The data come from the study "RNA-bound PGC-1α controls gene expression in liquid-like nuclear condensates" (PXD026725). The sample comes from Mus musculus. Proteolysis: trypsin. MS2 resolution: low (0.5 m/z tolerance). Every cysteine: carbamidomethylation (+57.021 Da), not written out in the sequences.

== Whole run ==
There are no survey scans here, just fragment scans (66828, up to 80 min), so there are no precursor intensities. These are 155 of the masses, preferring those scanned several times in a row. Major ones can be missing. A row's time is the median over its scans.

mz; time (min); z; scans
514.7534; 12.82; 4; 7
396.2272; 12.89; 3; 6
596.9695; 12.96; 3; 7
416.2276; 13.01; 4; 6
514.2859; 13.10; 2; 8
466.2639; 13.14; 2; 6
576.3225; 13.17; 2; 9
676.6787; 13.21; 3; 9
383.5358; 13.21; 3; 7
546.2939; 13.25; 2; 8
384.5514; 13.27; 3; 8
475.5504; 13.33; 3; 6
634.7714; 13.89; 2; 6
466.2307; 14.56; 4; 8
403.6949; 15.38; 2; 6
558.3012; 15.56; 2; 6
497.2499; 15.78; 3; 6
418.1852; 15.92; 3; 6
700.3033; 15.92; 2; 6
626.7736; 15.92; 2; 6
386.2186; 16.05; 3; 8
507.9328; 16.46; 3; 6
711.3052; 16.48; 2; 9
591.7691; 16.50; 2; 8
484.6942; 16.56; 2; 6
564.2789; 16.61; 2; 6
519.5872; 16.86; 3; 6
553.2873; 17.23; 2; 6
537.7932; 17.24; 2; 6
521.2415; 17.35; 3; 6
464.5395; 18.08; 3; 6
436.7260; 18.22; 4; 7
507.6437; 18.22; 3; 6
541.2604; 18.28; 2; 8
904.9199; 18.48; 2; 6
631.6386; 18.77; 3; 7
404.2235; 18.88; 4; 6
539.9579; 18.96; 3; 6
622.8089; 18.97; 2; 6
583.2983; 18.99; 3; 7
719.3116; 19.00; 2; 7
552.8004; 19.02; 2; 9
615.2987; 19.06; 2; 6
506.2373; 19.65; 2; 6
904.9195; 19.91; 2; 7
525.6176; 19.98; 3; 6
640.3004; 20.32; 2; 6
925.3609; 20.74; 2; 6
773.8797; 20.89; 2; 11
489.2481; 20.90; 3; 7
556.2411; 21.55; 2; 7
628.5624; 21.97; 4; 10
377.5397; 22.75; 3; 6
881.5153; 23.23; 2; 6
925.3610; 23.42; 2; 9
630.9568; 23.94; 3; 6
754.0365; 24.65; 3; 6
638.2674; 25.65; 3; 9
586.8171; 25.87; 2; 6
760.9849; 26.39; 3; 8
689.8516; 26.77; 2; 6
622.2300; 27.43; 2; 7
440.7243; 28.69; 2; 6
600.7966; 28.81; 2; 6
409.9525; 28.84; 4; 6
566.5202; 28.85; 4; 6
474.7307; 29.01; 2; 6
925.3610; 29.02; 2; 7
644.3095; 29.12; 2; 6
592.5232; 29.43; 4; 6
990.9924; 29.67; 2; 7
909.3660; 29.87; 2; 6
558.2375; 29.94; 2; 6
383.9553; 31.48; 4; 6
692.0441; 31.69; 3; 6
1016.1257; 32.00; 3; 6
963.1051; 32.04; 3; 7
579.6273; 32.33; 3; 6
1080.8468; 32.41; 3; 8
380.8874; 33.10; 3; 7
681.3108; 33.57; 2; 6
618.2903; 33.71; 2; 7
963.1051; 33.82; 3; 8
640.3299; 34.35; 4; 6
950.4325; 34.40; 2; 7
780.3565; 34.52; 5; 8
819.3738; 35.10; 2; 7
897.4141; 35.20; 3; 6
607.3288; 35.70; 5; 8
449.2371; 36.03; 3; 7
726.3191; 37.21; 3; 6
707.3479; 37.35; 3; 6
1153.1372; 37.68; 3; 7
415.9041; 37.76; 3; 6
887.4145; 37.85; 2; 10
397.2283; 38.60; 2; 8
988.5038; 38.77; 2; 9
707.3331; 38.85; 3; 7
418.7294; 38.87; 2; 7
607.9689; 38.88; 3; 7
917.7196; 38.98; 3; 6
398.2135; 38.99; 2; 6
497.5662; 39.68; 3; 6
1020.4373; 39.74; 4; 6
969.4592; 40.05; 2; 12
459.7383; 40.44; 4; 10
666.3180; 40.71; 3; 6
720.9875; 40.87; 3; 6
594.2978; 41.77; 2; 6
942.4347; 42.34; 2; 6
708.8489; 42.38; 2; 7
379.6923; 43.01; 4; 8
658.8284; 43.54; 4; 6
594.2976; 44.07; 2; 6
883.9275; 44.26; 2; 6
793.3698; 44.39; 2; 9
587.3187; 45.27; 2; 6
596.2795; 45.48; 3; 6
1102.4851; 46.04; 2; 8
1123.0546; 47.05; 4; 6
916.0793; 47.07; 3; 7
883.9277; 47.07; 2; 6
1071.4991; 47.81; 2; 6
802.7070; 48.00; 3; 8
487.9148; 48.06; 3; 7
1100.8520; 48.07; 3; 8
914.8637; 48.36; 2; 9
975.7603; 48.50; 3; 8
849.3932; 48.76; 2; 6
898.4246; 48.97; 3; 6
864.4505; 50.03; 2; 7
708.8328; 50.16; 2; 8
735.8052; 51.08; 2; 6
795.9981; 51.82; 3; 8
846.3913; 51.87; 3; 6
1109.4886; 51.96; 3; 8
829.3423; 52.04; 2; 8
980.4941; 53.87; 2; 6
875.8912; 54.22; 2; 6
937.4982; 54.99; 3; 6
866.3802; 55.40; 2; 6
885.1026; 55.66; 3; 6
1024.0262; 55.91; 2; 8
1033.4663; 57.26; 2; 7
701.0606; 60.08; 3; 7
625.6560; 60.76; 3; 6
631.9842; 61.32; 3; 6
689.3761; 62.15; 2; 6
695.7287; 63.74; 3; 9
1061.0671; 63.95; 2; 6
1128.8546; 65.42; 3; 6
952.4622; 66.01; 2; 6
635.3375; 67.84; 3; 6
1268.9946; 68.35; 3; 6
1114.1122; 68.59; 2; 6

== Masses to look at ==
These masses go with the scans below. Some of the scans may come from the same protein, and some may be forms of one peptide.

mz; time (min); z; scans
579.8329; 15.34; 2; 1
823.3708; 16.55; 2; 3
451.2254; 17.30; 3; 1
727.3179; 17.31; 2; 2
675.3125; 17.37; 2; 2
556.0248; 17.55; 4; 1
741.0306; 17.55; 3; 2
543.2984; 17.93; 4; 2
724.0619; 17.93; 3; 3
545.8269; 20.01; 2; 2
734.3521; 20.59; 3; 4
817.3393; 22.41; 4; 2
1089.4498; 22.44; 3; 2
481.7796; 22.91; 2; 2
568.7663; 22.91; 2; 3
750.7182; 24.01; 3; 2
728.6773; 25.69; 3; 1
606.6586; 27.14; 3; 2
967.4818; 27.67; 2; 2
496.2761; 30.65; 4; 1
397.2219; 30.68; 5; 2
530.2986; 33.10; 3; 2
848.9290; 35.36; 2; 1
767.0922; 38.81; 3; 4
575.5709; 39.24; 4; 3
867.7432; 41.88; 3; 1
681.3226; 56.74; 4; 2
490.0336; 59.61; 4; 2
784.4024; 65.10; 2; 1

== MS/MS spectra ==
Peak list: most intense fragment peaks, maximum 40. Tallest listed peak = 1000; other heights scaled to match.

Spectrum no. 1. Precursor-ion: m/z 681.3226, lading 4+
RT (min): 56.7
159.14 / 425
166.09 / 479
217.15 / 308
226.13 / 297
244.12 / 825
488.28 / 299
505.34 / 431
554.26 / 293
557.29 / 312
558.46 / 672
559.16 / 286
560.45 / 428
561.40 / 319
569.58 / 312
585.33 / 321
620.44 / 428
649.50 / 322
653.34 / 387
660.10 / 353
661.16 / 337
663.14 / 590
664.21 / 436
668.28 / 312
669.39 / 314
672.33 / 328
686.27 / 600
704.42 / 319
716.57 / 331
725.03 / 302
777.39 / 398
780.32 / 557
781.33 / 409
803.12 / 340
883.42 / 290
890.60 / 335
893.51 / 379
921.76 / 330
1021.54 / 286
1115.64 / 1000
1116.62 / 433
Likeliest peptide: ESKEETPGTEWEKVAQLCDFNPK - 0.90
Protein: Clathrin light chain B (Cltb, Q6IRU5)
Identified fragments:
159.14,imm(W)
217.15,b2
226.13,y2-H2O
244.12,y2
488.28,y4-NH3
505.34,y4
620.44,y5
704.42,b6
725.03,y12²⁺
780.32,y6
893.51,y7
1021.54,y8

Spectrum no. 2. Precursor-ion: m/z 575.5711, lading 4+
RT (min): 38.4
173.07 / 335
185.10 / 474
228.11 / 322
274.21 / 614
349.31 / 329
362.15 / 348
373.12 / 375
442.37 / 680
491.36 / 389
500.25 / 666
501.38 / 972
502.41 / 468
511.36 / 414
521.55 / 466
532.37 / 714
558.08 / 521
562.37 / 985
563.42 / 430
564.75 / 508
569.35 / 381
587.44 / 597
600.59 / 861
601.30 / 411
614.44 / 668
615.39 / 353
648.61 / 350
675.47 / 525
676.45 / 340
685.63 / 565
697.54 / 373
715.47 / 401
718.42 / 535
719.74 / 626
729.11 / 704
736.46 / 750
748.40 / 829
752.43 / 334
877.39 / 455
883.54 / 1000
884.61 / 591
Likeliest peptide: KATSLLTQSGLASSAPAKSPGAQK - 0.99
Protein: Ribosomal L1 domain-containing protein 1 (Rsl1d1, Q8BVY0)
Identified fragments:
500.25,y5
501.38,b5
564.75,y12²⁺
587.44,y6
600.59,y13²⁺ or y19³⁺
614.44,b6
615.39,b6 isotope
685.63,y15²⁺
715.47,y7 or b7
729.11,y16²⁺
883.54,y9
884.61,y9 isotope

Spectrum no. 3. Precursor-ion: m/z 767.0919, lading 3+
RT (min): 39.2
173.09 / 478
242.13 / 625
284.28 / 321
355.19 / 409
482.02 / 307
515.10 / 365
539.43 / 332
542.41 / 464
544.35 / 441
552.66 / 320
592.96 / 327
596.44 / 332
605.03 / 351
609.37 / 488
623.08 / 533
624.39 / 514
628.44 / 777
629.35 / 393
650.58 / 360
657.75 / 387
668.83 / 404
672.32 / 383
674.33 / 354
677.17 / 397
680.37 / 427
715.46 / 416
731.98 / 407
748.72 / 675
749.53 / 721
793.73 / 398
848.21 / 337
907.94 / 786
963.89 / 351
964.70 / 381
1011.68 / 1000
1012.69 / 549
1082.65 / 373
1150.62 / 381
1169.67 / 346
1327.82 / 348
Likeliest peptide: ATSLLTQSGLASSAPAKSPGAQKK - 0.90
Protein: Ribosomal L1 domain-containing protein 1 (Rsl1d1, Q8BVY0)
Identified fragments:
173.09,b2
242.13,b3-H2O
609.37,b13²⁺
628.44,y6
629.35,y6 isotope
715.46,y7 or b7
749.53,y16²⁺
907.94,y19²⁺
963.89,y20²⁺
1011.68,y10
1012.69,y10 isotope
1082.65,y11
1169.67,y12
1327.82,y14

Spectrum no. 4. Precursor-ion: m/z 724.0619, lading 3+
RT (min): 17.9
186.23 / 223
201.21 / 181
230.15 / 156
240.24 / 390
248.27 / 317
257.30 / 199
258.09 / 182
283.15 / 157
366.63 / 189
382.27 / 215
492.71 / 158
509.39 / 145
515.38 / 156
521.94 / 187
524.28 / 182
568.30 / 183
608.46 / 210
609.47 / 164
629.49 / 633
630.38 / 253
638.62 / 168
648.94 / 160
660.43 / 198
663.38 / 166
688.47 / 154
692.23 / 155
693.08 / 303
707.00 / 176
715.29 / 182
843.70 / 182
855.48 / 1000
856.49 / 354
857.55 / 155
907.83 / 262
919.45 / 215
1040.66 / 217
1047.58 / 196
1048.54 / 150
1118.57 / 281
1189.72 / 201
Likeliest peptide: VEKKTEAATTAGKPEPNAVTK - 0.99
Protein: Microtubule-associated protein 4 (Map4, P27546)
Identified fragments:
201.21,a2
230.15,y2-H2O
248.27,y2
515.38,y5-NH3
629.49,y6
630.38,y6 isotope
693.08,y14²⁺
707.00,b14²⁺
843.70,y17²⁺
855.48,y8
856.49,y8 isotope
907.83,y18²⁺
1040.66,y10

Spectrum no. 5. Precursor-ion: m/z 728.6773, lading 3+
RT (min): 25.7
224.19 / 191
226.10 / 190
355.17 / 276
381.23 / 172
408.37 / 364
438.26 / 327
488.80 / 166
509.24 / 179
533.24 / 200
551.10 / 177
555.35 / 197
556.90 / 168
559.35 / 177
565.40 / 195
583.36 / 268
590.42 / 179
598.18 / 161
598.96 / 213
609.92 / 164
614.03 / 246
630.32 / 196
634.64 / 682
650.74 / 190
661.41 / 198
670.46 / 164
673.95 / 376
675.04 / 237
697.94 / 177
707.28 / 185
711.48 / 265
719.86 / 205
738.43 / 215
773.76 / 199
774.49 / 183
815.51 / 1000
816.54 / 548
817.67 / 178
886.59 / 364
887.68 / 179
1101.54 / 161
Likeliest peptide: (-17.03)-QTAPGAEAEGSTSQAPGKTEGAR - 0.99
Protein: Alpha-taxilin (Txlna, Q6PAM1)
Identified fragments:
381.23,b4
408.37,y8²⁺
438.26,b5
509.24,b6
533.24,y5
559.35,y17³⁺
634.64,y20³⁺
661.41,y6
673.95,y14²⁺
738.43,y15²⁺
815.51,y8
816.54,y8 isotope
886.59,y9
887.68,y9 isotope
1101.54,y11

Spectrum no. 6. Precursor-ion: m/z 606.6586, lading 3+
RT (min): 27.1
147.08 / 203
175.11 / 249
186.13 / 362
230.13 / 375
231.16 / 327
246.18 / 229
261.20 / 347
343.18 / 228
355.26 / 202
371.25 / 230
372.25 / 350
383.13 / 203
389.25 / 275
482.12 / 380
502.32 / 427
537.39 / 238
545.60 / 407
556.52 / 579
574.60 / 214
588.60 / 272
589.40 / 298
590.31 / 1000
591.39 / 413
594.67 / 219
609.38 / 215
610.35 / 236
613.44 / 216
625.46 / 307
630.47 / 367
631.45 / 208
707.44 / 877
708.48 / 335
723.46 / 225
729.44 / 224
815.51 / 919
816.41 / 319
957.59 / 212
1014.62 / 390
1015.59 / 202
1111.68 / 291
Likeliest peptide: DNIKHVPGGGNVQIQNK - 0.99
Protein: Microtubule-associated protein 4 (Map4, P27546)
Identified fragments:
147.08,y1
230.13,b2
261.20,y2
343.18,b3
371.25,y3-H2O
372.25,y3-NH3
389.25,y3
502.32,y4
545.60,b11²⁺
556.52,y11²⁺
590.31,b5-H2O
591.39,b5-H2O isotope
594.67,b12²⁺
613.44,y5-NH3
630.47,y5
707.44,b6
708.48,b6 isotope
729.44,y6
957.59,y9
1014.62,y10
1015.59,y10 isotope
1111.68,y11

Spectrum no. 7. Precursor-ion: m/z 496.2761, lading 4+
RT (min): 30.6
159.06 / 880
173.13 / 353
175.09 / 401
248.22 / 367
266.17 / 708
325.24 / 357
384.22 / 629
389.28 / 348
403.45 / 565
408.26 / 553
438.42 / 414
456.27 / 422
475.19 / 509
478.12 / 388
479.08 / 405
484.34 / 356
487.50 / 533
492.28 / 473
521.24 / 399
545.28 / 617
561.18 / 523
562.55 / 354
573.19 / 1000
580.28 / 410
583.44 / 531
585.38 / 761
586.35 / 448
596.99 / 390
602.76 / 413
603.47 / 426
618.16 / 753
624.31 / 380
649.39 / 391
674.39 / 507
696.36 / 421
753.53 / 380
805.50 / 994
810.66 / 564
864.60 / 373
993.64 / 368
Likeliest peptide: HKPGGGDVKIESQKLNFK - 0.99
Protein: Microtubule-associated protein 4 (Map4, P27546)
Identified fragments:
266.17,b2
325.24,b7²⁺ or y5²⁺
408.26,y3
521.24,y4
573.19,y16³⁺
603.47,b12²⁺
618.16,y10²⁺
649.39,y5 or b7
753.53,y13²⁺
810.66,y15²⁺
864.60,y7
993.64,y8

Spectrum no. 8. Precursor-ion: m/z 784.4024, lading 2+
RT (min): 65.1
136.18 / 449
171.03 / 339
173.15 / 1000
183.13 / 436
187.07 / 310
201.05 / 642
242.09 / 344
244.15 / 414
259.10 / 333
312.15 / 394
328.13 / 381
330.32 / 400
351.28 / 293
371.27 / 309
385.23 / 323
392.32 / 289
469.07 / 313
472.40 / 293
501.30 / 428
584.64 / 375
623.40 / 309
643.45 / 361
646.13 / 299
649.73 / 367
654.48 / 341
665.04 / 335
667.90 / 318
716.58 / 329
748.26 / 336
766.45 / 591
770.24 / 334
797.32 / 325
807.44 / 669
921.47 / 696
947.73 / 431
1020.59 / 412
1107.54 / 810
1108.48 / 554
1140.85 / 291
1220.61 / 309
Likeliest peptide: FSLLSVNPVEFCR - 0.90
Protein: Protein angel homolog 2 (Angel2, Q8K1C0)
Identified fragments:
807.44,y6
921.47,y7
1020.59,y8
1107.54,y9
1108.48,y9 isotope
1220.61,y10

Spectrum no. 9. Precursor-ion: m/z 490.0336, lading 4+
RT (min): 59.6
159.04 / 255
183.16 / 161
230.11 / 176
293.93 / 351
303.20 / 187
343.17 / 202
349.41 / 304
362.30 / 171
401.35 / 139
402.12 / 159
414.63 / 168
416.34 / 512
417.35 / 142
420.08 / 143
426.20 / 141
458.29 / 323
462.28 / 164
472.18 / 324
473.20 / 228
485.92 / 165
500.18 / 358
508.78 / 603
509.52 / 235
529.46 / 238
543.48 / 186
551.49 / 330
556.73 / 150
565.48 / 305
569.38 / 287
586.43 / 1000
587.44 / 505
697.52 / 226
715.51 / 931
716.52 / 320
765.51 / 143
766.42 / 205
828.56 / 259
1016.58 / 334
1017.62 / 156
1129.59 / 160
Likeliest peptide: GVLMAGLYPNLIQVRQGK - 0.90
Protein: ATP-dependent RNA helicase DHX30 (Dhx30, Q99PU8)
Identified fragments:
401.35,b4
472.18,b5
485.92,prec-H2O⁴⁺
508.78,b10²⁺
529.46,b6
565.48,b11²⁺
569.38,y5-H2O
587.44,y5
697.52,y6-H2O
715.51,y6
716.52,y6 isotope
828.56,y7
1016.58,b10
1017.62,b10 isotope
1129.59,b11

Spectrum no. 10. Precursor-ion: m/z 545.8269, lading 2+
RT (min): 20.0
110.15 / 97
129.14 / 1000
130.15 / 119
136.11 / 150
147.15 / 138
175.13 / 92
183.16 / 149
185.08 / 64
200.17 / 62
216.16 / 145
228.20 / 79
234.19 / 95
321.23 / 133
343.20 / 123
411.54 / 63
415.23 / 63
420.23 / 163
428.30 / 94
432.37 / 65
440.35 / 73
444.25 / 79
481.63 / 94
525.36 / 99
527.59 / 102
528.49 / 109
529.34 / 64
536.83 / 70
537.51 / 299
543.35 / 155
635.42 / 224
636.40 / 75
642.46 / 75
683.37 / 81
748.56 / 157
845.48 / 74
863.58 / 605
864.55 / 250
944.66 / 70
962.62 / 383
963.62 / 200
Likeliest peptide: KVDISKVSSK - 0.99
Protein: Microtubule-associated protein 4 (Map4, P27546)
Identified fragments:
129.14,y1-H2O
147.15,y1
200.17,a2
216.16,y2-H2O
228.20,b2
234.19,y2
321.23,y3
343.20,b3
420.23,y4
428.30,a4
432.37,y8²⁺
525.36,b5-H2O
536.83,prec-H2O²⁺
543.35,b5
635.42,y6
636.40,y6 isotope
748.56,y7
845.48,y8-H2O
863.58,y8
864.55,y8 isotope
962.62,y9
963.62,y9 isotope

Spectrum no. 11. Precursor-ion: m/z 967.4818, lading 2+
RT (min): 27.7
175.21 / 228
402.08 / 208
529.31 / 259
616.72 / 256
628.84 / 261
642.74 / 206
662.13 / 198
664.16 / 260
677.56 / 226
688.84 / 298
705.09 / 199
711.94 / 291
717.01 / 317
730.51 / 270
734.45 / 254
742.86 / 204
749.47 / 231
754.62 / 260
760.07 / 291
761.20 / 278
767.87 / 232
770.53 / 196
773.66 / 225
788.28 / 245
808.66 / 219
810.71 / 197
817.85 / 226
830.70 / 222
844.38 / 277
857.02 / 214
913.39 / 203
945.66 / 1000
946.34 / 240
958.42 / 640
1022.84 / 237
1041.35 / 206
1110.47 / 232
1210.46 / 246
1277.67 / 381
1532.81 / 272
Likeliest peptide: GTSRPGTPSAEAASTSSTLR - 0.90
Protein: General transcription factor IIF subunit 1 (Gtf2f1, Q3THK3)
Identified fragments:
175.21,y1
402.08,b4
734.45,y7-NH3
754.62,b8
773.66,b17²⁺
958.42,prec-H2O²⁺
1041.35,b11
1277.67,y13
1532.81,y16

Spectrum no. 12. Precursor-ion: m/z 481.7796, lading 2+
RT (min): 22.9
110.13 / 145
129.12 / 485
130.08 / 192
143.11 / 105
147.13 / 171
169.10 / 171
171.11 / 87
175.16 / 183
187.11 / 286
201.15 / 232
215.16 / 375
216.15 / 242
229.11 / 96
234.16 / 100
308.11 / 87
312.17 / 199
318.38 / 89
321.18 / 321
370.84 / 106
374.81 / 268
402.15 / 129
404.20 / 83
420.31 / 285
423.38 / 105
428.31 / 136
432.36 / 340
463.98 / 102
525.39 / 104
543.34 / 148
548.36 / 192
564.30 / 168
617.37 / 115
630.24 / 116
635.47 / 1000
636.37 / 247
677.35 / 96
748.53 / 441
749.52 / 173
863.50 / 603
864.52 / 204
Against scan 10, the neutral mass is about 128.09 Da lighter. Recurring here: that scan's y1, y2, y3, y4, y6, y7, y8 and y8²⁺. Moved by the same mass: that scan's b3 to 215.16 (b2 here).
Likeliest peptide: VDISKVSSK - 0.99
Protein: Microtubule-associated protein 4 (Map4, P27546)
Identified fragments:
129.12,y1-H2O
147.13,y1
187.11,a2
215.16,b2
234.16,y2
318.38,y6²⁺
321.18,y3
374.81,y7²⁺
420.31,y4
432.36,y8²⁺
525.39,b5-H2O
543.34,b5
548.36,y5
617.37,y6-H2O
635.47,y6
636.37,y6 isotope
748.53,y7
749.52,y7 isotope
863.50,y8
864.52,y8 isotope

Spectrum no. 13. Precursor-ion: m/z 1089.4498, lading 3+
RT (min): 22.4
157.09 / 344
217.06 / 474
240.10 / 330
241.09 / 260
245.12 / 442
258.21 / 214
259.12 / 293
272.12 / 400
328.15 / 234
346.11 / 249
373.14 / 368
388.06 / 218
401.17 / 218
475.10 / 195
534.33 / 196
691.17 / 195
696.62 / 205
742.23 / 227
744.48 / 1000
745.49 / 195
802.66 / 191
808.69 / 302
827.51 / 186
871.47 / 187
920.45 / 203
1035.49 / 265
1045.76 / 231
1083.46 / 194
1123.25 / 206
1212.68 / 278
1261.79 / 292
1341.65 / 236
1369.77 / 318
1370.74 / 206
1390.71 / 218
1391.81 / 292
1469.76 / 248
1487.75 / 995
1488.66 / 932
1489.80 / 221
Likeliest peptide: GVDEQSESSEESEEEKPPEEDKEEEEEK - 0.90
Protein: General transcription factor IIF subunit 1 (Gtf2f1, Q3THK3)
Identified fragments:
157.09,b2
258.21,y2-H2O
259.12,y2-NH3
272.12,b3
373.14,b7²⁺ or a4
401.17,b4
534.33,y4
744.48,y12²⁺
808.69,y13²⁺
920.45,y7
1035.49,y8
1045.76,y17²⁺
1083.46,prec-H2O³⁺
1261.79,y21²⁺
1369.77,y23²⁺
1390.71,y11
1469.76,y12-H2O
1487.75,y12
1488.66,y12 isotope

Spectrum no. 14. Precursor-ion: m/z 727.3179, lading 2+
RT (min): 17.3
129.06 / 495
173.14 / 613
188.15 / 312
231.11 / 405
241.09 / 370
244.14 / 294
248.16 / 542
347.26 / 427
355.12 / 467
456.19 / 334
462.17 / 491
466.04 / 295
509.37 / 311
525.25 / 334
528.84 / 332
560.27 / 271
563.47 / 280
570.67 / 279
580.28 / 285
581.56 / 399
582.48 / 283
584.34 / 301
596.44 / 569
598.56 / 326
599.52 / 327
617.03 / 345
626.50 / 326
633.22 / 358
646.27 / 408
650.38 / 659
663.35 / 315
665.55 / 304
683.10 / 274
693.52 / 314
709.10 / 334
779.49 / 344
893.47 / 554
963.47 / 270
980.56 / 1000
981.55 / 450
Likeliest peptide: EENTSNESTDVTK - 0.99
Protein: Histone acetyltransferase p300 (Ep300, B2RWS6)
Identified fragments:
231.11,a2
241.09,b2-H2O
248.16,y2
347.26,y3
355.12,b3-H2O
456.19,b4-H2O
462.17,y4
563.47,y5
598.56,y11²⁺
650.38,y6
779.49,y7
893.47,y8
963.47,y9-NH3
980.56,y9
981.55,y9 isotope

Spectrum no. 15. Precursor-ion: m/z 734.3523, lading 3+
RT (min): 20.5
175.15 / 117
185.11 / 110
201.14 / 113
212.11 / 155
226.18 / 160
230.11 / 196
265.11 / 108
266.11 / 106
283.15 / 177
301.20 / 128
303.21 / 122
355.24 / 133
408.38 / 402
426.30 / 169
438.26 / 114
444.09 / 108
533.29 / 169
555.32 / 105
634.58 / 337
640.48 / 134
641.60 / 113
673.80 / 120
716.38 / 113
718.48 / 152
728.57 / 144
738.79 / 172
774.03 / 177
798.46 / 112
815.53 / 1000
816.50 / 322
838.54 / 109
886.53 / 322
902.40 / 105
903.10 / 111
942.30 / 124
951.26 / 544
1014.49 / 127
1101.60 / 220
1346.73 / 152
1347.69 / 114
Relative to scan 5, this peptide measures about 17.03 Da heavier. The peaks in common include scan 5's y5, y8, y8²⁺, y9, y11, y14²⁺, y15²⁺ and y20³⁺.
Likeliest peptide: QTAPGAEAEGSTSQAPGKTEGAR - 0.99
Protein: Alpha-taxilin (Txlna, Q6PAM1)
Identified fragments:
175.15,y1
212.11,b2-H2O
230.11,b2
283.15,b3-H2O
301.20,b3
303.21,y3
408.38,y8²⁺
438.26,b5-NH3
533.29,y5
634.58,y20³⁺
673.80,y14²⁺
718.48,y7
728.57,prec-H2O³⁺
738.79,y15²⁺
774.03,y16²⁺
798.46,y8-NH3
815.53,y8
816.50,y8 isotope
838.54,y17²⁺
886.53,y9
902.40,y19²⁺
951.26,y20²⁺
1101.60,y11
1346.73,y14
1347.69,y14 isotope

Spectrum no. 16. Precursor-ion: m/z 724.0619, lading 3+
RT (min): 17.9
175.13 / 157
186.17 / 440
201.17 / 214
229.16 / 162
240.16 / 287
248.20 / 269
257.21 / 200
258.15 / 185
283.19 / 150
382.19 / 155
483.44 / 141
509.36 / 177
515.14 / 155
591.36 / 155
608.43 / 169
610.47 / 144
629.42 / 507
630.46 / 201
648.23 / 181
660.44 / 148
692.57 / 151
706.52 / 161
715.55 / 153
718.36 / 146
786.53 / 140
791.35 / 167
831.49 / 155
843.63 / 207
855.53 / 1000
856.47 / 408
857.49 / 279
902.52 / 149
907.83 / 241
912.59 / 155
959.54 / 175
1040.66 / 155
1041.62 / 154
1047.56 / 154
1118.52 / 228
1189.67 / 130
The same precursor as scan 4 and at about the same time. Shared peaks include that scan's y2, y6, y8, y10, y17²⁺ and y18²⁺.
Likeliest peptide: VEKKTEAATTAGKPEPNAVTK - 0.99
Protein: Microtubule-associated protein 4 (Map4, P27546)
Identified fragments:
201.17,a2
229.16,b2
248.20,y2
629.42,y6
630.46,y6 isotope
715.55,b6
718.36,prec-H2O³⁺
786.53,b7
843.63,y17²⁺
855.53,y8
856.47,y8 isotope
907.83,y18²⁺
912.59,b18²⁺
1040.66,y10

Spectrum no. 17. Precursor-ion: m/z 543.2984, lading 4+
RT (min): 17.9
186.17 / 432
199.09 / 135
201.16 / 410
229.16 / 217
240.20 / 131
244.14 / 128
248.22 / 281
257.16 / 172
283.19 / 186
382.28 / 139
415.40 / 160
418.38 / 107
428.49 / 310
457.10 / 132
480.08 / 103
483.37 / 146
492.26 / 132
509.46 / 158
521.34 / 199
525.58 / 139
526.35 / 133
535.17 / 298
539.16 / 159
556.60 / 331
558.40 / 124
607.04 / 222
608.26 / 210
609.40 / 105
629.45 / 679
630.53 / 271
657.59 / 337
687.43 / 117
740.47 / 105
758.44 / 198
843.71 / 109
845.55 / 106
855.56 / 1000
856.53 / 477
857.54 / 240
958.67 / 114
The same neutral mass as scan 4, in a different charge state and at about the same time. Shared peaks include that scan's y2, y6, y8 and y17²⁺.
Likeliest peptide: VEKKTEAATTAGKPEPNAVTK - 0.99
Protein: Microtubule-associated protein 4 (Map4, P27546)
Identified fragments:
201.16,a2
229.16,b2
248.22,y2
418.38,y4
428.49,y8²⁺
480.08,b9²⁺ or y15-H2O³⁺
539.16,prec-H2O⁴⁺
556.60,y11²⁺
558.40,a5
607.04,y12²⁺
629.45,y6
630.53,y6 isotope
657.59,y13²⁺
687.43,a6
740.47,y7-H2O
758.44,y7
843.71,y17²⁺
855.56,y8
856.53,y8 isotope
958.67,b9

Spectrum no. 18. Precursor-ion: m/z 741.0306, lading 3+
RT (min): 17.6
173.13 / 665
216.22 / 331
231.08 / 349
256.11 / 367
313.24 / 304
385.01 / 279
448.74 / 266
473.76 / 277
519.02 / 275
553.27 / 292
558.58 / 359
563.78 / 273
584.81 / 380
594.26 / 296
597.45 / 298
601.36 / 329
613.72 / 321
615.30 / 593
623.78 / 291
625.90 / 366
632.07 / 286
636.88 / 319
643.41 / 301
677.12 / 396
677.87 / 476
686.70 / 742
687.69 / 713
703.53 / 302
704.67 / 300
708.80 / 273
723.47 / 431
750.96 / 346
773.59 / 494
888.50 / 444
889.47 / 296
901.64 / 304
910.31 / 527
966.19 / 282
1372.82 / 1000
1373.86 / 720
Likeliest peptide: TATECASKPGTTQDSAGPSKVK - 0.99
Protein: Replication termination factor 2 (Rtf2, Q99K95)
Identified fragments:
173.13,b2
473.76,b9²⁺
558.58,y5
594.26,b12-H2O²⁺
597.45,y6-H2O
615.30,y6
686.70,y7
750.96,y15²⁺
773.59,y8
888.50,y9
889.47,y9 isotope
910.31,y18²⁺
1372.82,y14
1373.86,y14 isotope

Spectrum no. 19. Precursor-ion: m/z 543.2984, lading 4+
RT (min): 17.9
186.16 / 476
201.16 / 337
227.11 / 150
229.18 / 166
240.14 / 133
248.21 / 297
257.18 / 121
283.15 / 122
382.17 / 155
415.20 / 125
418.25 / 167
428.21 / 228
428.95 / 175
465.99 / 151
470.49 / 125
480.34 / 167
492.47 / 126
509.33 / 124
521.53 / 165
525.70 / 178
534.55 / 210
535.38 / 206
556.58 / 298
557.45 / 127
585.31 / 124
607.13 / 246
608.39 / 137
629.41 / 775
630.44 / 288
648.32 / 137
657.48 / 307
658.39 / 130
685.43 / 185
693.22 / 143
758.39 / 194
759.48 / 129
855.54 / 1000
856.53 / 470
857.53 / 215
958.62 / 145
The same precursor as scan 17 and at about the same time. The peaks in common include scan 17's y2, y4, y6, y7, y8, y11²⁺, y12²⁺ and y13²⁺.
Likeliest peptide: VEKKTEAATTAGKPEPNAVTK - 0.99
Protein: Microtubule-associated protein 4 (Map4, P27546)
Identified fragments:
201.16,a2
229.18,b2
248.21,y2
418.25,y4
492.47,y9²⁺
556.58,y11²⁺
585.31,b12-H2O²⁺ or b17³⁺
607.13,y12²⁺
629.41,y6
630.44,y6 isotope
648.32,y19³⁺ or y13-H2O²⁺
657.48,y13²⁺
693.22,y14²⁺
758.39,y7
855.54,y8
856.53,y8 isotope
958.62,b9

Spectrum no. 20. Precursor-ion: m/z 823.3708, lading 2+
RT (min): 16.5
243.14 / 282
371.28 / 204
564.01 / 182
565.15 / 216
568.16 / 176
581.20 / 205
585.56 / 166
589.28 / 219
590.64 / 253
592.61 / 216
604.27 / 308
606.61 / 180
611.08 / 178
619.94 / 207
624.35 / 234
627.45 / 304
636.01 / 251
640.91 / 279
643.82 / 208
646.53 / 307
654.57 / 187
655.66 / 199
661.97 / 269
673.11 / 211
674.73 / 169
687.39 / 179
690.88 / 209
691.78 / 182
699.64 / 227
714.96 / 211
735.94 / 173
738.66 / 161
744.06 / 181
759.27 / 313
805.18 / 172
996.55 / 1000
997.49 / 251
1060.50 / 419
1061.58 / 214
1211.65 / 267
Likeliest peptide: NQQSQPSGQSPQGM(+15.99)R - 0.90
Protein: Histone acetyltransferase p300 (Ep300, B2RWS6)
Identified fragments:
243.14,b2
371.28,b3
568.16,b5-H2O
604.27,y5
1060.50,y10
1061.58,y10 isotope

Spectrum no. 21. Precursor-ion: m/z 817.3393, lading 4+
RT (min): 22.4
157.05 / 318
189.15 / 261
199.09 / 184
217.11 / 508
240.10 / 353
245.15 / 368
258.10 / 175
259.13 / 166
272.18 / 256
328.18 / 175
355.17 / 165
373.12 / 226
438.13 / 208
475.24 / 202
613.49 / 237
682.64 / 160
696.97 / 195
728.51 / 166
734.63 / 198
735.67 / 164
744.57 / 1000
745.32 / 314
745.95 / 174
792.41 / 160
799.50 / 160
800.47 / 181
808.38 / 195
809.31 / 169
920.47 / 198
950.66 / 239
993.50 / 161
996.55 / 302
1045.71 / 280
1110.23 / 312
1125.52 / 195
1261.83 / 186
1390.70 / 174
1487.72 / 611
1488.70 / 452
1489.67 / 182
Same neutral mass as scan 13, in a different charge state and at about the same time. Recurring here: that scan's b3, y7, y11, y12, y12²⁺, y13²⁺, y17²⁺ and y21²⁺.
Likeliest peptide: GVDEQSESSEESEEEKPPEEDKEEEEEK - 0.90
Protein: General transcription factor IIF subunit 1 (Gtf2f1, Q3THK3)
Identified fragments:
157.05,b2
258.10,y2-H2O
272.18,b3
373.12,a4 or b7²⁺
744.57,y12²⁺
745.32,b7
792.41,y6
808.38,y13²⁺
920.47,y7
1045.71,y17²⁺
1110.23,y18²⁺
1261.83,y21²⁺
1390.70,y11
1487.72,y12
1488.70,y12 isotope

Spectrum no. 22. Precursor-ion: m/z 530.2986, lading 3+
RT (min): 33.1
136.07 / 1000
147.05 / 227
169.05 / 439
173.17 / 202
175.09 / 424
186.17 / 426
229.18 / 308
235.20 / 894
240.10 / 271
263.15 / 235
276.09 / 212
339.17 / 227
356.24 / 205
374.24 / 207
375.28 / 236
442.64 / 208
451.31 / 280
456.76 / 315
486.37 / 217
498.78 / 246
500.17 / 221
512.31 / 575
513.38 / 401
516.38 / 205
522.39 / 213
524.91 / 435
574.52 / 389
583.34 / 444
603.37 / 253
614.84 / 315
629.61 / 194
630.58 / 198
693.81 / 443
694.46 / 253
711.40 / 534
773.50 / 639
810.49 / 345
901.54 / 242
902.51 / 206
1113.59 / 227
Likeliest peptide: GQQQVFKGLNDKVK - 0.99
Protein: Trifunctional enzyme subunit alpha, mitochondrial (Hadha, Q8BMS1)
Identified fragments:
147.05,y1
169.05,b2-NH3
186.17,b2
356.24,y3-H2O
374.24,y3
451.31,y8²⁺
524.91,y9²⁺
574.52,y10²⁺
603.37,y5
629.61,y11-H2O²⁺
773.50,y7
901.54,y8

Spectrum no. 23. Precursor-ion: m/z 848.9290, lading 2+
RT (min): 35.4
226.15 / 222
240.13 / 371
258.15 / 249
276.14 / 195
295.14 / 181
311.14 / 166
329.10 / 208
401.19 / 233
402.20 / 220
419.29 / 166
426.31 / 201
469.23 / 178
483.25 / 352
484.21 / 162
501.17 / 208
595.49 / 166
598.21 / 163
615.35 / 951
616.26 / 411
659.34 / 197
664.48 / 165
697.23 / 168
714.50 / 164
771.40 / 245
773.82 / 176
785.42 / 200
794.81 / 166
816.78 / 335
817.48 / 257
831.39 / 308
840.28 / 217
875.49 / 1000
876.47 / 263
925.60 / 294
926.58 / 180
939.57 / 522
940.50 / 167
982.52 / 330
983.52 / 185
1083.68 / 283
Likeliest peptide: LPPM(+15.99)CVNPAPGGTITR - 0.90
Protein: ATP-dependent RNA helicase DHX30 (Dhx30, Q99PU8)
Identified fragments:
258.15,y2-H2O
276.14,y2
615.35,b5
616.26,b5 isotope
714.50,b6
840.28,prec-H2O²⁺
925.60,b8
926.58,b8 isotope

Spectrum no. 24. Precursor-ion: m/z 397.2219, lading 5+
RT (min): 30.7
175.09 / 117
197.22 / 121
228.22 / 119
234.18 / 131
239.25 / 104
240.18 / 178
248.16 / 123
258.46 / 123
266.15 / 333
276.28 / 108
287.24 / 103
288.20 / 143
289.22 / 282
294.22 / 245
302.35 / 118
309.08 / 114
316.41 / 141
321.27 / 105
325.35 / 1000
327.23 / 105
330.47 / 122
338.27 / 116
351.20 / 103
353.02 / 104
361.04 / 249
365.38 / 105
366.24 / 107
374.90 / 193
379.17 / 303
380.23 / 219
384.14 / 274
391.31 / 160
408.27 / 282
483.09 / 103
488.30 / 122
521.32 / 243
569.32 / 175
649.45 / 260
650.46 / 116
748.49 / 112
Same neutral mass as scan 7, at another charge and at about the same time. Recurring here: scan 7's b2, y3 and y4.
Likeliest peptide: HKPGGGDVKIESQKLNFK - 0.99
Protein: Microtubule-associated protein 4 (Map4, P27546)
Identified fragments:
239.25,b5²⁺
248.16,b2-H2O
266.15,b2
294.22,y2
325.35,b7²⁺ or y5²⁺
374.90,b8²⁺
408.27,y3
521.32,y4
649.45,y5
650.46,y5 isotope
748.49,b8

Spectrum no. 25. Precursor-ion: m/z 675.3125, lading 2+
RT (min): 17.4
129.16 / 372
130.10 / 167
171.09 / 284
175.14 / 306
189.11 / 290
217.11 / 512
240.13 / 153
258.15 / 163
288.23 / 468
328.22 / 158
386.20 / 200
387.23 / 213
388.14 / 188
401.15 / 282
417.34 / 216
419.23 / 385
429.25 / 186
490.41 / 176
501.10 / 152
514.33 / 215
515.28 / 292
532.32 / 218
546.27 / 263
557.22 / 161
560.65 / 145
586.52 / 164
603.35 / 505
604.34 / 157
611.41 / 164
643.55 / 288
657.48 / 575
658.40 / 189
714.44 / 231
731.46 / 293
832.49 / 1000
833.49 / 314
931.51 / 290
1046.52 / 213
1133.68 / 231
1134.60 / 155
Likeliest peptide: TDSDVTQAQQEK - 0.99
Protein: Protein angel homolog 2 (Angel2, Q8K1C0)
Identified fragments:
129.16,y1-H2O
189.11,a2
217.11,b2
258.15,y2-H2O
386.20,y3-H2O
387.23,y3-NH3
401.15,b4-H2O
419.23,b4
514.33,y4-H2O
515.28,y4-NH3
532.32,y4
603.35,y5
604.34,y5 isotope
714.44,y6-NH3
731.46,y6
832.49,y7
833.49,y7 isotope
931.51,y8
1046.52,y9
1133.68,y10
1134.60,y10 isotope

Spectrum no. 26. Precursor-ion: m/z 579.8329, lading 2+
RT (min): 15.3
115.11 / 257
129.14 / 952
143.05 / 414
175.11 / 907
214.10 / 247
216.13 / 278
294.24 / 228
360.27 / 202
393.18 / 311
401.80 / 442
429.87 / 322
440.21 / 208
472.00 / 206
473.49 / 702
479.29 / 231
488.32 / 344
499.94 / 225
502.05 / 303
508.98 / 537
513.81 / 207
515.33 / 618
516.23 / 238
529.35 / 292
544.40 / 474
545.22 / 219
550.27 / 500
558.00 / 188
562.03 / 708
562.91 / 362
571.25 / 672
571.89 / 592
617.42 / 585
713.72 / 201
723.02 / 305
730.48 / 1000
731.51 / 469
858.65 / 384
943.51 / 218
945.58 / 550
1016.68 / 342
Likeliest peptide: AAASKLEQGKR - 0.99
Protein: General transcription factor IIF subunit 1 (Gtf2f1, Q3THK3)
Identified fragments:
115.11,a2
143.05,b2
175.11,y1
214.10,b3
360.27,y3
429.87,y7²⁺
473.49,y8²⁺
488.32,y4
499.94,y9-H2O²⁺
508.98,y9²⁺
544.40,y10²⁺
571.25,prec-H2O²⁺
617.42,y5
730.48,y6
731.51,y6 isotope
858.65,y7
945.58,y8
1016.68,y9

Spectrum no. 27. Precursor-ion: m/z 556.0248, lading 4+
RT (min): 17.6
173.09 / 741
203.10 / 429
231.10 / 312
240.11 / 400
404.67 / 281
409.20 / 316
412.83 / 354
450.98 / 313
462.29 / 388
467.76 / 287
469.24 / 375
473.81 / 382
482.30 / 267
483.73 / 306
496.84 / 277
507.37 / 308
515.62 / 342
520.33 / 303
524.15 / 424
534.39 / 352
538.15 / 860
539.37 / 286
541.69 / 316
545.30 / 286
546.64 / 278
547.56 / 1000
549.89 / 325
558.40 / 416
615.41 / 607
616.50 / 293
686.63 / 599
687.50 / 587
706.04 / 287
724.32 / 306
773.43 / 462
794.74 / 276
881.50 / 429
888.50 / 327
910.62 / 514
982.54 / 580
The same neutral mass as scan 18, in a different charge state and at about the same time. Recurring here: scan 18's b2, b9²⁺, y5, y6, y8 and y9.
Likeliest peptide: TATECASKPGTTQDSAGPSKVK - 0.90
Protein: Replication termination factor 2 (Rtf2, Q99K95)
Identified fragments:
173.09,b2
473.81,b9²⁺
545.30,b5-H2O
558.40,y5
615.41,y6
616.50,y6 isotope
773.43,y8
794.74,y16²⁺
888.50,y9

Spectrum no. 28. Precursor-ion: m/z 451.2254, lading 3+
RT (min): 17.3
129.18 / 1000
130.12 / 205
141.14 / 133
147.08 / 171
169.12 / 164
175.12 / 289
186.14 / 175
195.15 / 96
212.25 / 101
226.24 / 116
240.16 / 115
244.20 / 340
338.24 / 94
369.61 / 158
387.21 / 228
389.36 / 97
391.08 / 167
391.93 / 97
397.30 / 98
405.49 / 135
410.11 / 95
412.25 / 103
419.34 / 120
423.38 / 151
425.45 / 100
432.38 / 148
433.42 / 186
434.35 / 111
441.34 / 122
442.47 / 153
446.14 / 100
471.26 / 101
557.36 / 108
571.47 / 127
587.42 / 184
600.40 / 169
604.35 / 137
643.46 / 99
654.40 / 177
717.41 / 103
Likeliest peptide: none found

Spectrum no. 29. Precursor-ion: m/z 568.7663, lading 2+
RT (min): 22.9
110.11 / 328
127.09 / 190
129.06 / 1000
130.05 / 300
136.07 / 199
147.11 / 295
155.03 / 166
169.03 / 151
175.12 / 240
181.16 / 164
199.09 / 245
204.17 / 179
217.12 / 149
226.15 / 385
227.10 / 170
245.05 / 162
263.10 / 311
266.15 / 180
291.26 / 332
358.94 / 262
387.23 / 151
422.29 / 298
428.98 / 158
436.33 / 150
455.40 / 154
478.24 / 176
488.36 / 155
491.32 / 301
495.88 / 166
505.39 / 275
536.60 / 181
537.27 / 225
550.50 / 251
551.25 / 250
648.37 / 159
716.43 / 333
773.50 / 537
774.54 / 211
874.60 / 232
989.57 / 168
Likeliest peptide: M(+15.99)DTGPQSLSGK - 0.99
Protein: General transcription factor IIF subunit 1 (Gtf2f1, Q3THK3)
Identified fragments:
129.06,y1-H2O
147.11,y1
204.17,y2
245.05,b2-H2O
263.10,b2
291.26,y3
358.94,y7²⁺
387.23,y4-NH3 or y8²⁺
491.32,y5
716.43,y7
773.50,y8
774.54,y8 isotope
874.60,y9
989.57,y10

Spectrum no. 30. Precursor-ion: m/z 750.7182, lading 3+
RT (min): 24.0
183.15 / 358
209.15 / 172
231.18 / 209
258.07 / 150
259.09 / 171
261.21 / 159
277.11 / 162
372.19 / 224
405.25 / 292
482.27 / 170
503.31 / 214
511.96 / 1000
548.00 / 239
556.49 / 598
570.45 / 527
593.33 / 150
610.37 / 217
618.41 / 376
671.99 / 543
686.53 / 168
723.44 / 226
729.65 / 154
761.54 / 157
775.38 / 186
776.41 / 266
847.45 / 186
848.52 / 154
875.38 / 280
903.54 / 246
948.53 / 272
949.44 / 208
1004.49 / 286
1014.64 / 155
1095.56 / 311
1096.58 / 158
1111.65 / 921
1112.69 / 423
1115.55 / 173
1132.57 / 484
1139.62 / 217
Compared with scan 6, the neutral mass is about 432.18 Da heavier. The peaks in common include that scan's y2, y10, y11 and y11²⁺. Moved by the same mass, divided by the ion's charge: that scan's b3 to 775.38 (b7 here), b6 to 1139.62 (b10 here), b11²⁺ to 761.54 (b15²⁺ here).
Likeliest peptide: CGSKDNIKHVPGGGNVQIQNK - 0.90
Protein: Microtubule-associated protein 4 (Map4, P27546)
Identified fragments:
261.21,y2
277.11,a3
372.19,y3-NH3
405.25,a4
556.49,y11²⁺
570.45,b10²⁺
761.54,b15²⁺
775.38,b7
903.54,b8
1014.64,y10
1111.65,y11
1112.69,y11 isotope
1139.62,b10

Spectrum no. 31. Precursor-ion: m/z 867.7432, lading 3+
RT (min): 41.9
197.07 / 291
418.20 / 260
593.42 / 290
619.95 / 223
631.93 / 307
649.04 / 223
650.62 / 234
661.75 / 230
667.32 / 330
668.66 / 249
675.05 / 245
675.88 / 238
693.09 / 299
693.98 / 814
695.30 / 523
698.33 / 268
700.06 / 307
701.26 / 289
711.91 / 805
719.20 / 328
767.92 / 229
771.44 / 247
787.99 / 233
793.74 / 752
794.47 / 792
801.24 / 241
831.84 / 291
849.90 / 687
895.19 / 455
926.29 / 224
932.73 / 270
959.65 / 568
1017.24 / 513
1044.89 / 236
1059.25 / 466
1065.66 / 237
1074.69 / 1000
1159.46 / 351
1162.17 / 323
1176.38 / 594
Likeliest peptide: LGLGLDDESN(+0.98)NQQAAATQSPGDSRR - 0.35 or LGLGLDDESNNQQAAATQ(+0.98)SPGDSRR - 0.30 or LGLGLDDESNN(+0.98)QQAAATQSPGDSRR - 0.15
Protein: Histone acetyltransferase p300 (Ep300, B2RWS6), if the peptide is right
Identified fragments, assuming the first:
418.20,y3
693.09,b13²⁺
793.74,y15²⁺
895.19,y17²⁺
959.65,y18²⁺
1017.24,y19²⁺
1065.66,y20-H2O²⁺
1074.69,y20²⁺ or y10
1159.46,y22²⁺

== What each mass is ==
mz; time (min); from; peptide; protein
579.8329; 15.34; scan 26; AAASKLEQGKR; Gtf2f1
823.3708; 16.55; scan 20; NQQSQPSGQSPQGM(+15.99)R; Ep300
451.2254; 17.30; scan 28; no label; -
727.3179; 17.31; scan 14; EENTSNESTDVTK; Ep300
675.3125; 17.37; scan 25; TDSDVTQAQQEK; Angel2
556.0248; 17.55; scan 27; TATECASKPGTTQDSAGPSKVK; Rtf2
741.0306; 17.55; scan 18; TATECASKPGTTQDSAGPSKVK; Rtf2
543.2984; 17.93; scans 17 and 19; VEKKTEAATTAGKPEPNAVTK; Map4
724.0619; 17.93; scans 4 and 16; VEKKTEAATTAGKPEPNAVTK; Map4
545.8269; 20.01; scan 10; KVDISKVSSK; Map4
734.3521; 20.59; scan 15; QTAPGAEAEGSTSQAPGKTEGAR; Txlna
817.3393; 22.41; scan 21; GVDEQSESSEESEEEKPPEEDKEEEEEK; Gtf2f1
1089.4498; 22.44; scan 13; GVDEQSESSEESEEEKPPEEDKEEEEEK; Gtf2f1
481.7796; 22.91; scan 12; VDISKVSSK; Map4
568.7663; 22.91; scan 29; M(+15.99)DTGPQSLSGK; Gtf2f1
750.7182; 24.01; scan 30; CGSKDNIKHVPGGGNVQIQNK; Map4
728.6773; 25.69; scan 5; (-17.03)-QTAPGAEAEGSTSQAPGKTEGAR; Txlna
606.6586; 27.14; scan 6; DNIKHVPGGGNVQIQNK; Map4
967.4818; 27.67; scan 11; GTSRPGTPSAEAASTSSTLR; Gtf2f1
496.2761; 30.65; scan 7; HKPGGGDVKIESQKLNFK; Map4
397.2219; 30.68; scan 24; HKPGGGDVKIESQKLNFK; Map4
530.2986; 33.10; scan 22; GQQQVFKGLNDKVK; Hadha
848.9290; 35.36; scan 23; LPPM(+15.99)CVNPAPGGTITR; Dhx30
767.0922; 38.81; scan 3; ATSLLTQSGLASSAPAKSPGAQKK; Rsl1d1
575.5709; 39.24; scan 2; KATSLLTQSGLASSAPAKSPGAQK; Rsl1d1
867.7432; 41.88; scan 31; LGLGLDDESN(+0.98)NQQAAATQSPGDSRR (only a guess); Ep300, if the peptide is right
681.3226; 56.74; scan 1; ESKEETPGTEWEKVAQLCDFNPK; Cltb
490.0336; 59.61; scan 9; GVLMAGLYPNLIQVRQGK; Dhx30
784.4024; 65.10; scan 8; FSLLSVNPVEFCR; Angel2

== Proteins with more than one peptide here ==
- Scans 2 and 3: 2 peptides of Ribosomal L1 domain-containing protein 1 (Rsl1d1, Q8BVY0). These scans cover residues 308-332 of its 452 residues.
- Scans 4, 6, 7, 10, 12, 16, 17, 19, 24 and 30: 6 peptides of Microtubule-associated protein 4 (Map4, P27546). These scans cover residues 929-949, 981-1011 and 1020-1037 of its 1125 residues.
- Scans 8 and 25: 2 peptides of Protein angel homolog 2 (Angel2, Q8K1C0). These scans cover residues 263-275 and 420-431 of its 544 residues.
- Scans 9 and 23: 2 peptides of ATP-dependent RNA helicase DHX30 (Dhx30, Q99PU8). These scans cover residues 49-64 and 1040-1057 of its 1217 residues.
- Scans 11, 13, 21, 26 and 29: 4 peptides of General transcription factor IIF subunit 1 (Gtf2f1, Q3THK3). These scans cover residues 300-327, 383-413 and 425-435 of its 508 residues.
- Scans 14 and 20: 2 peptides of Histone acetyltransferase p300 (Ep300, B2RWS6). These scans cover residues 491-505 and 1529-1541 of its 2412 residues. Scan 31 may belong here too.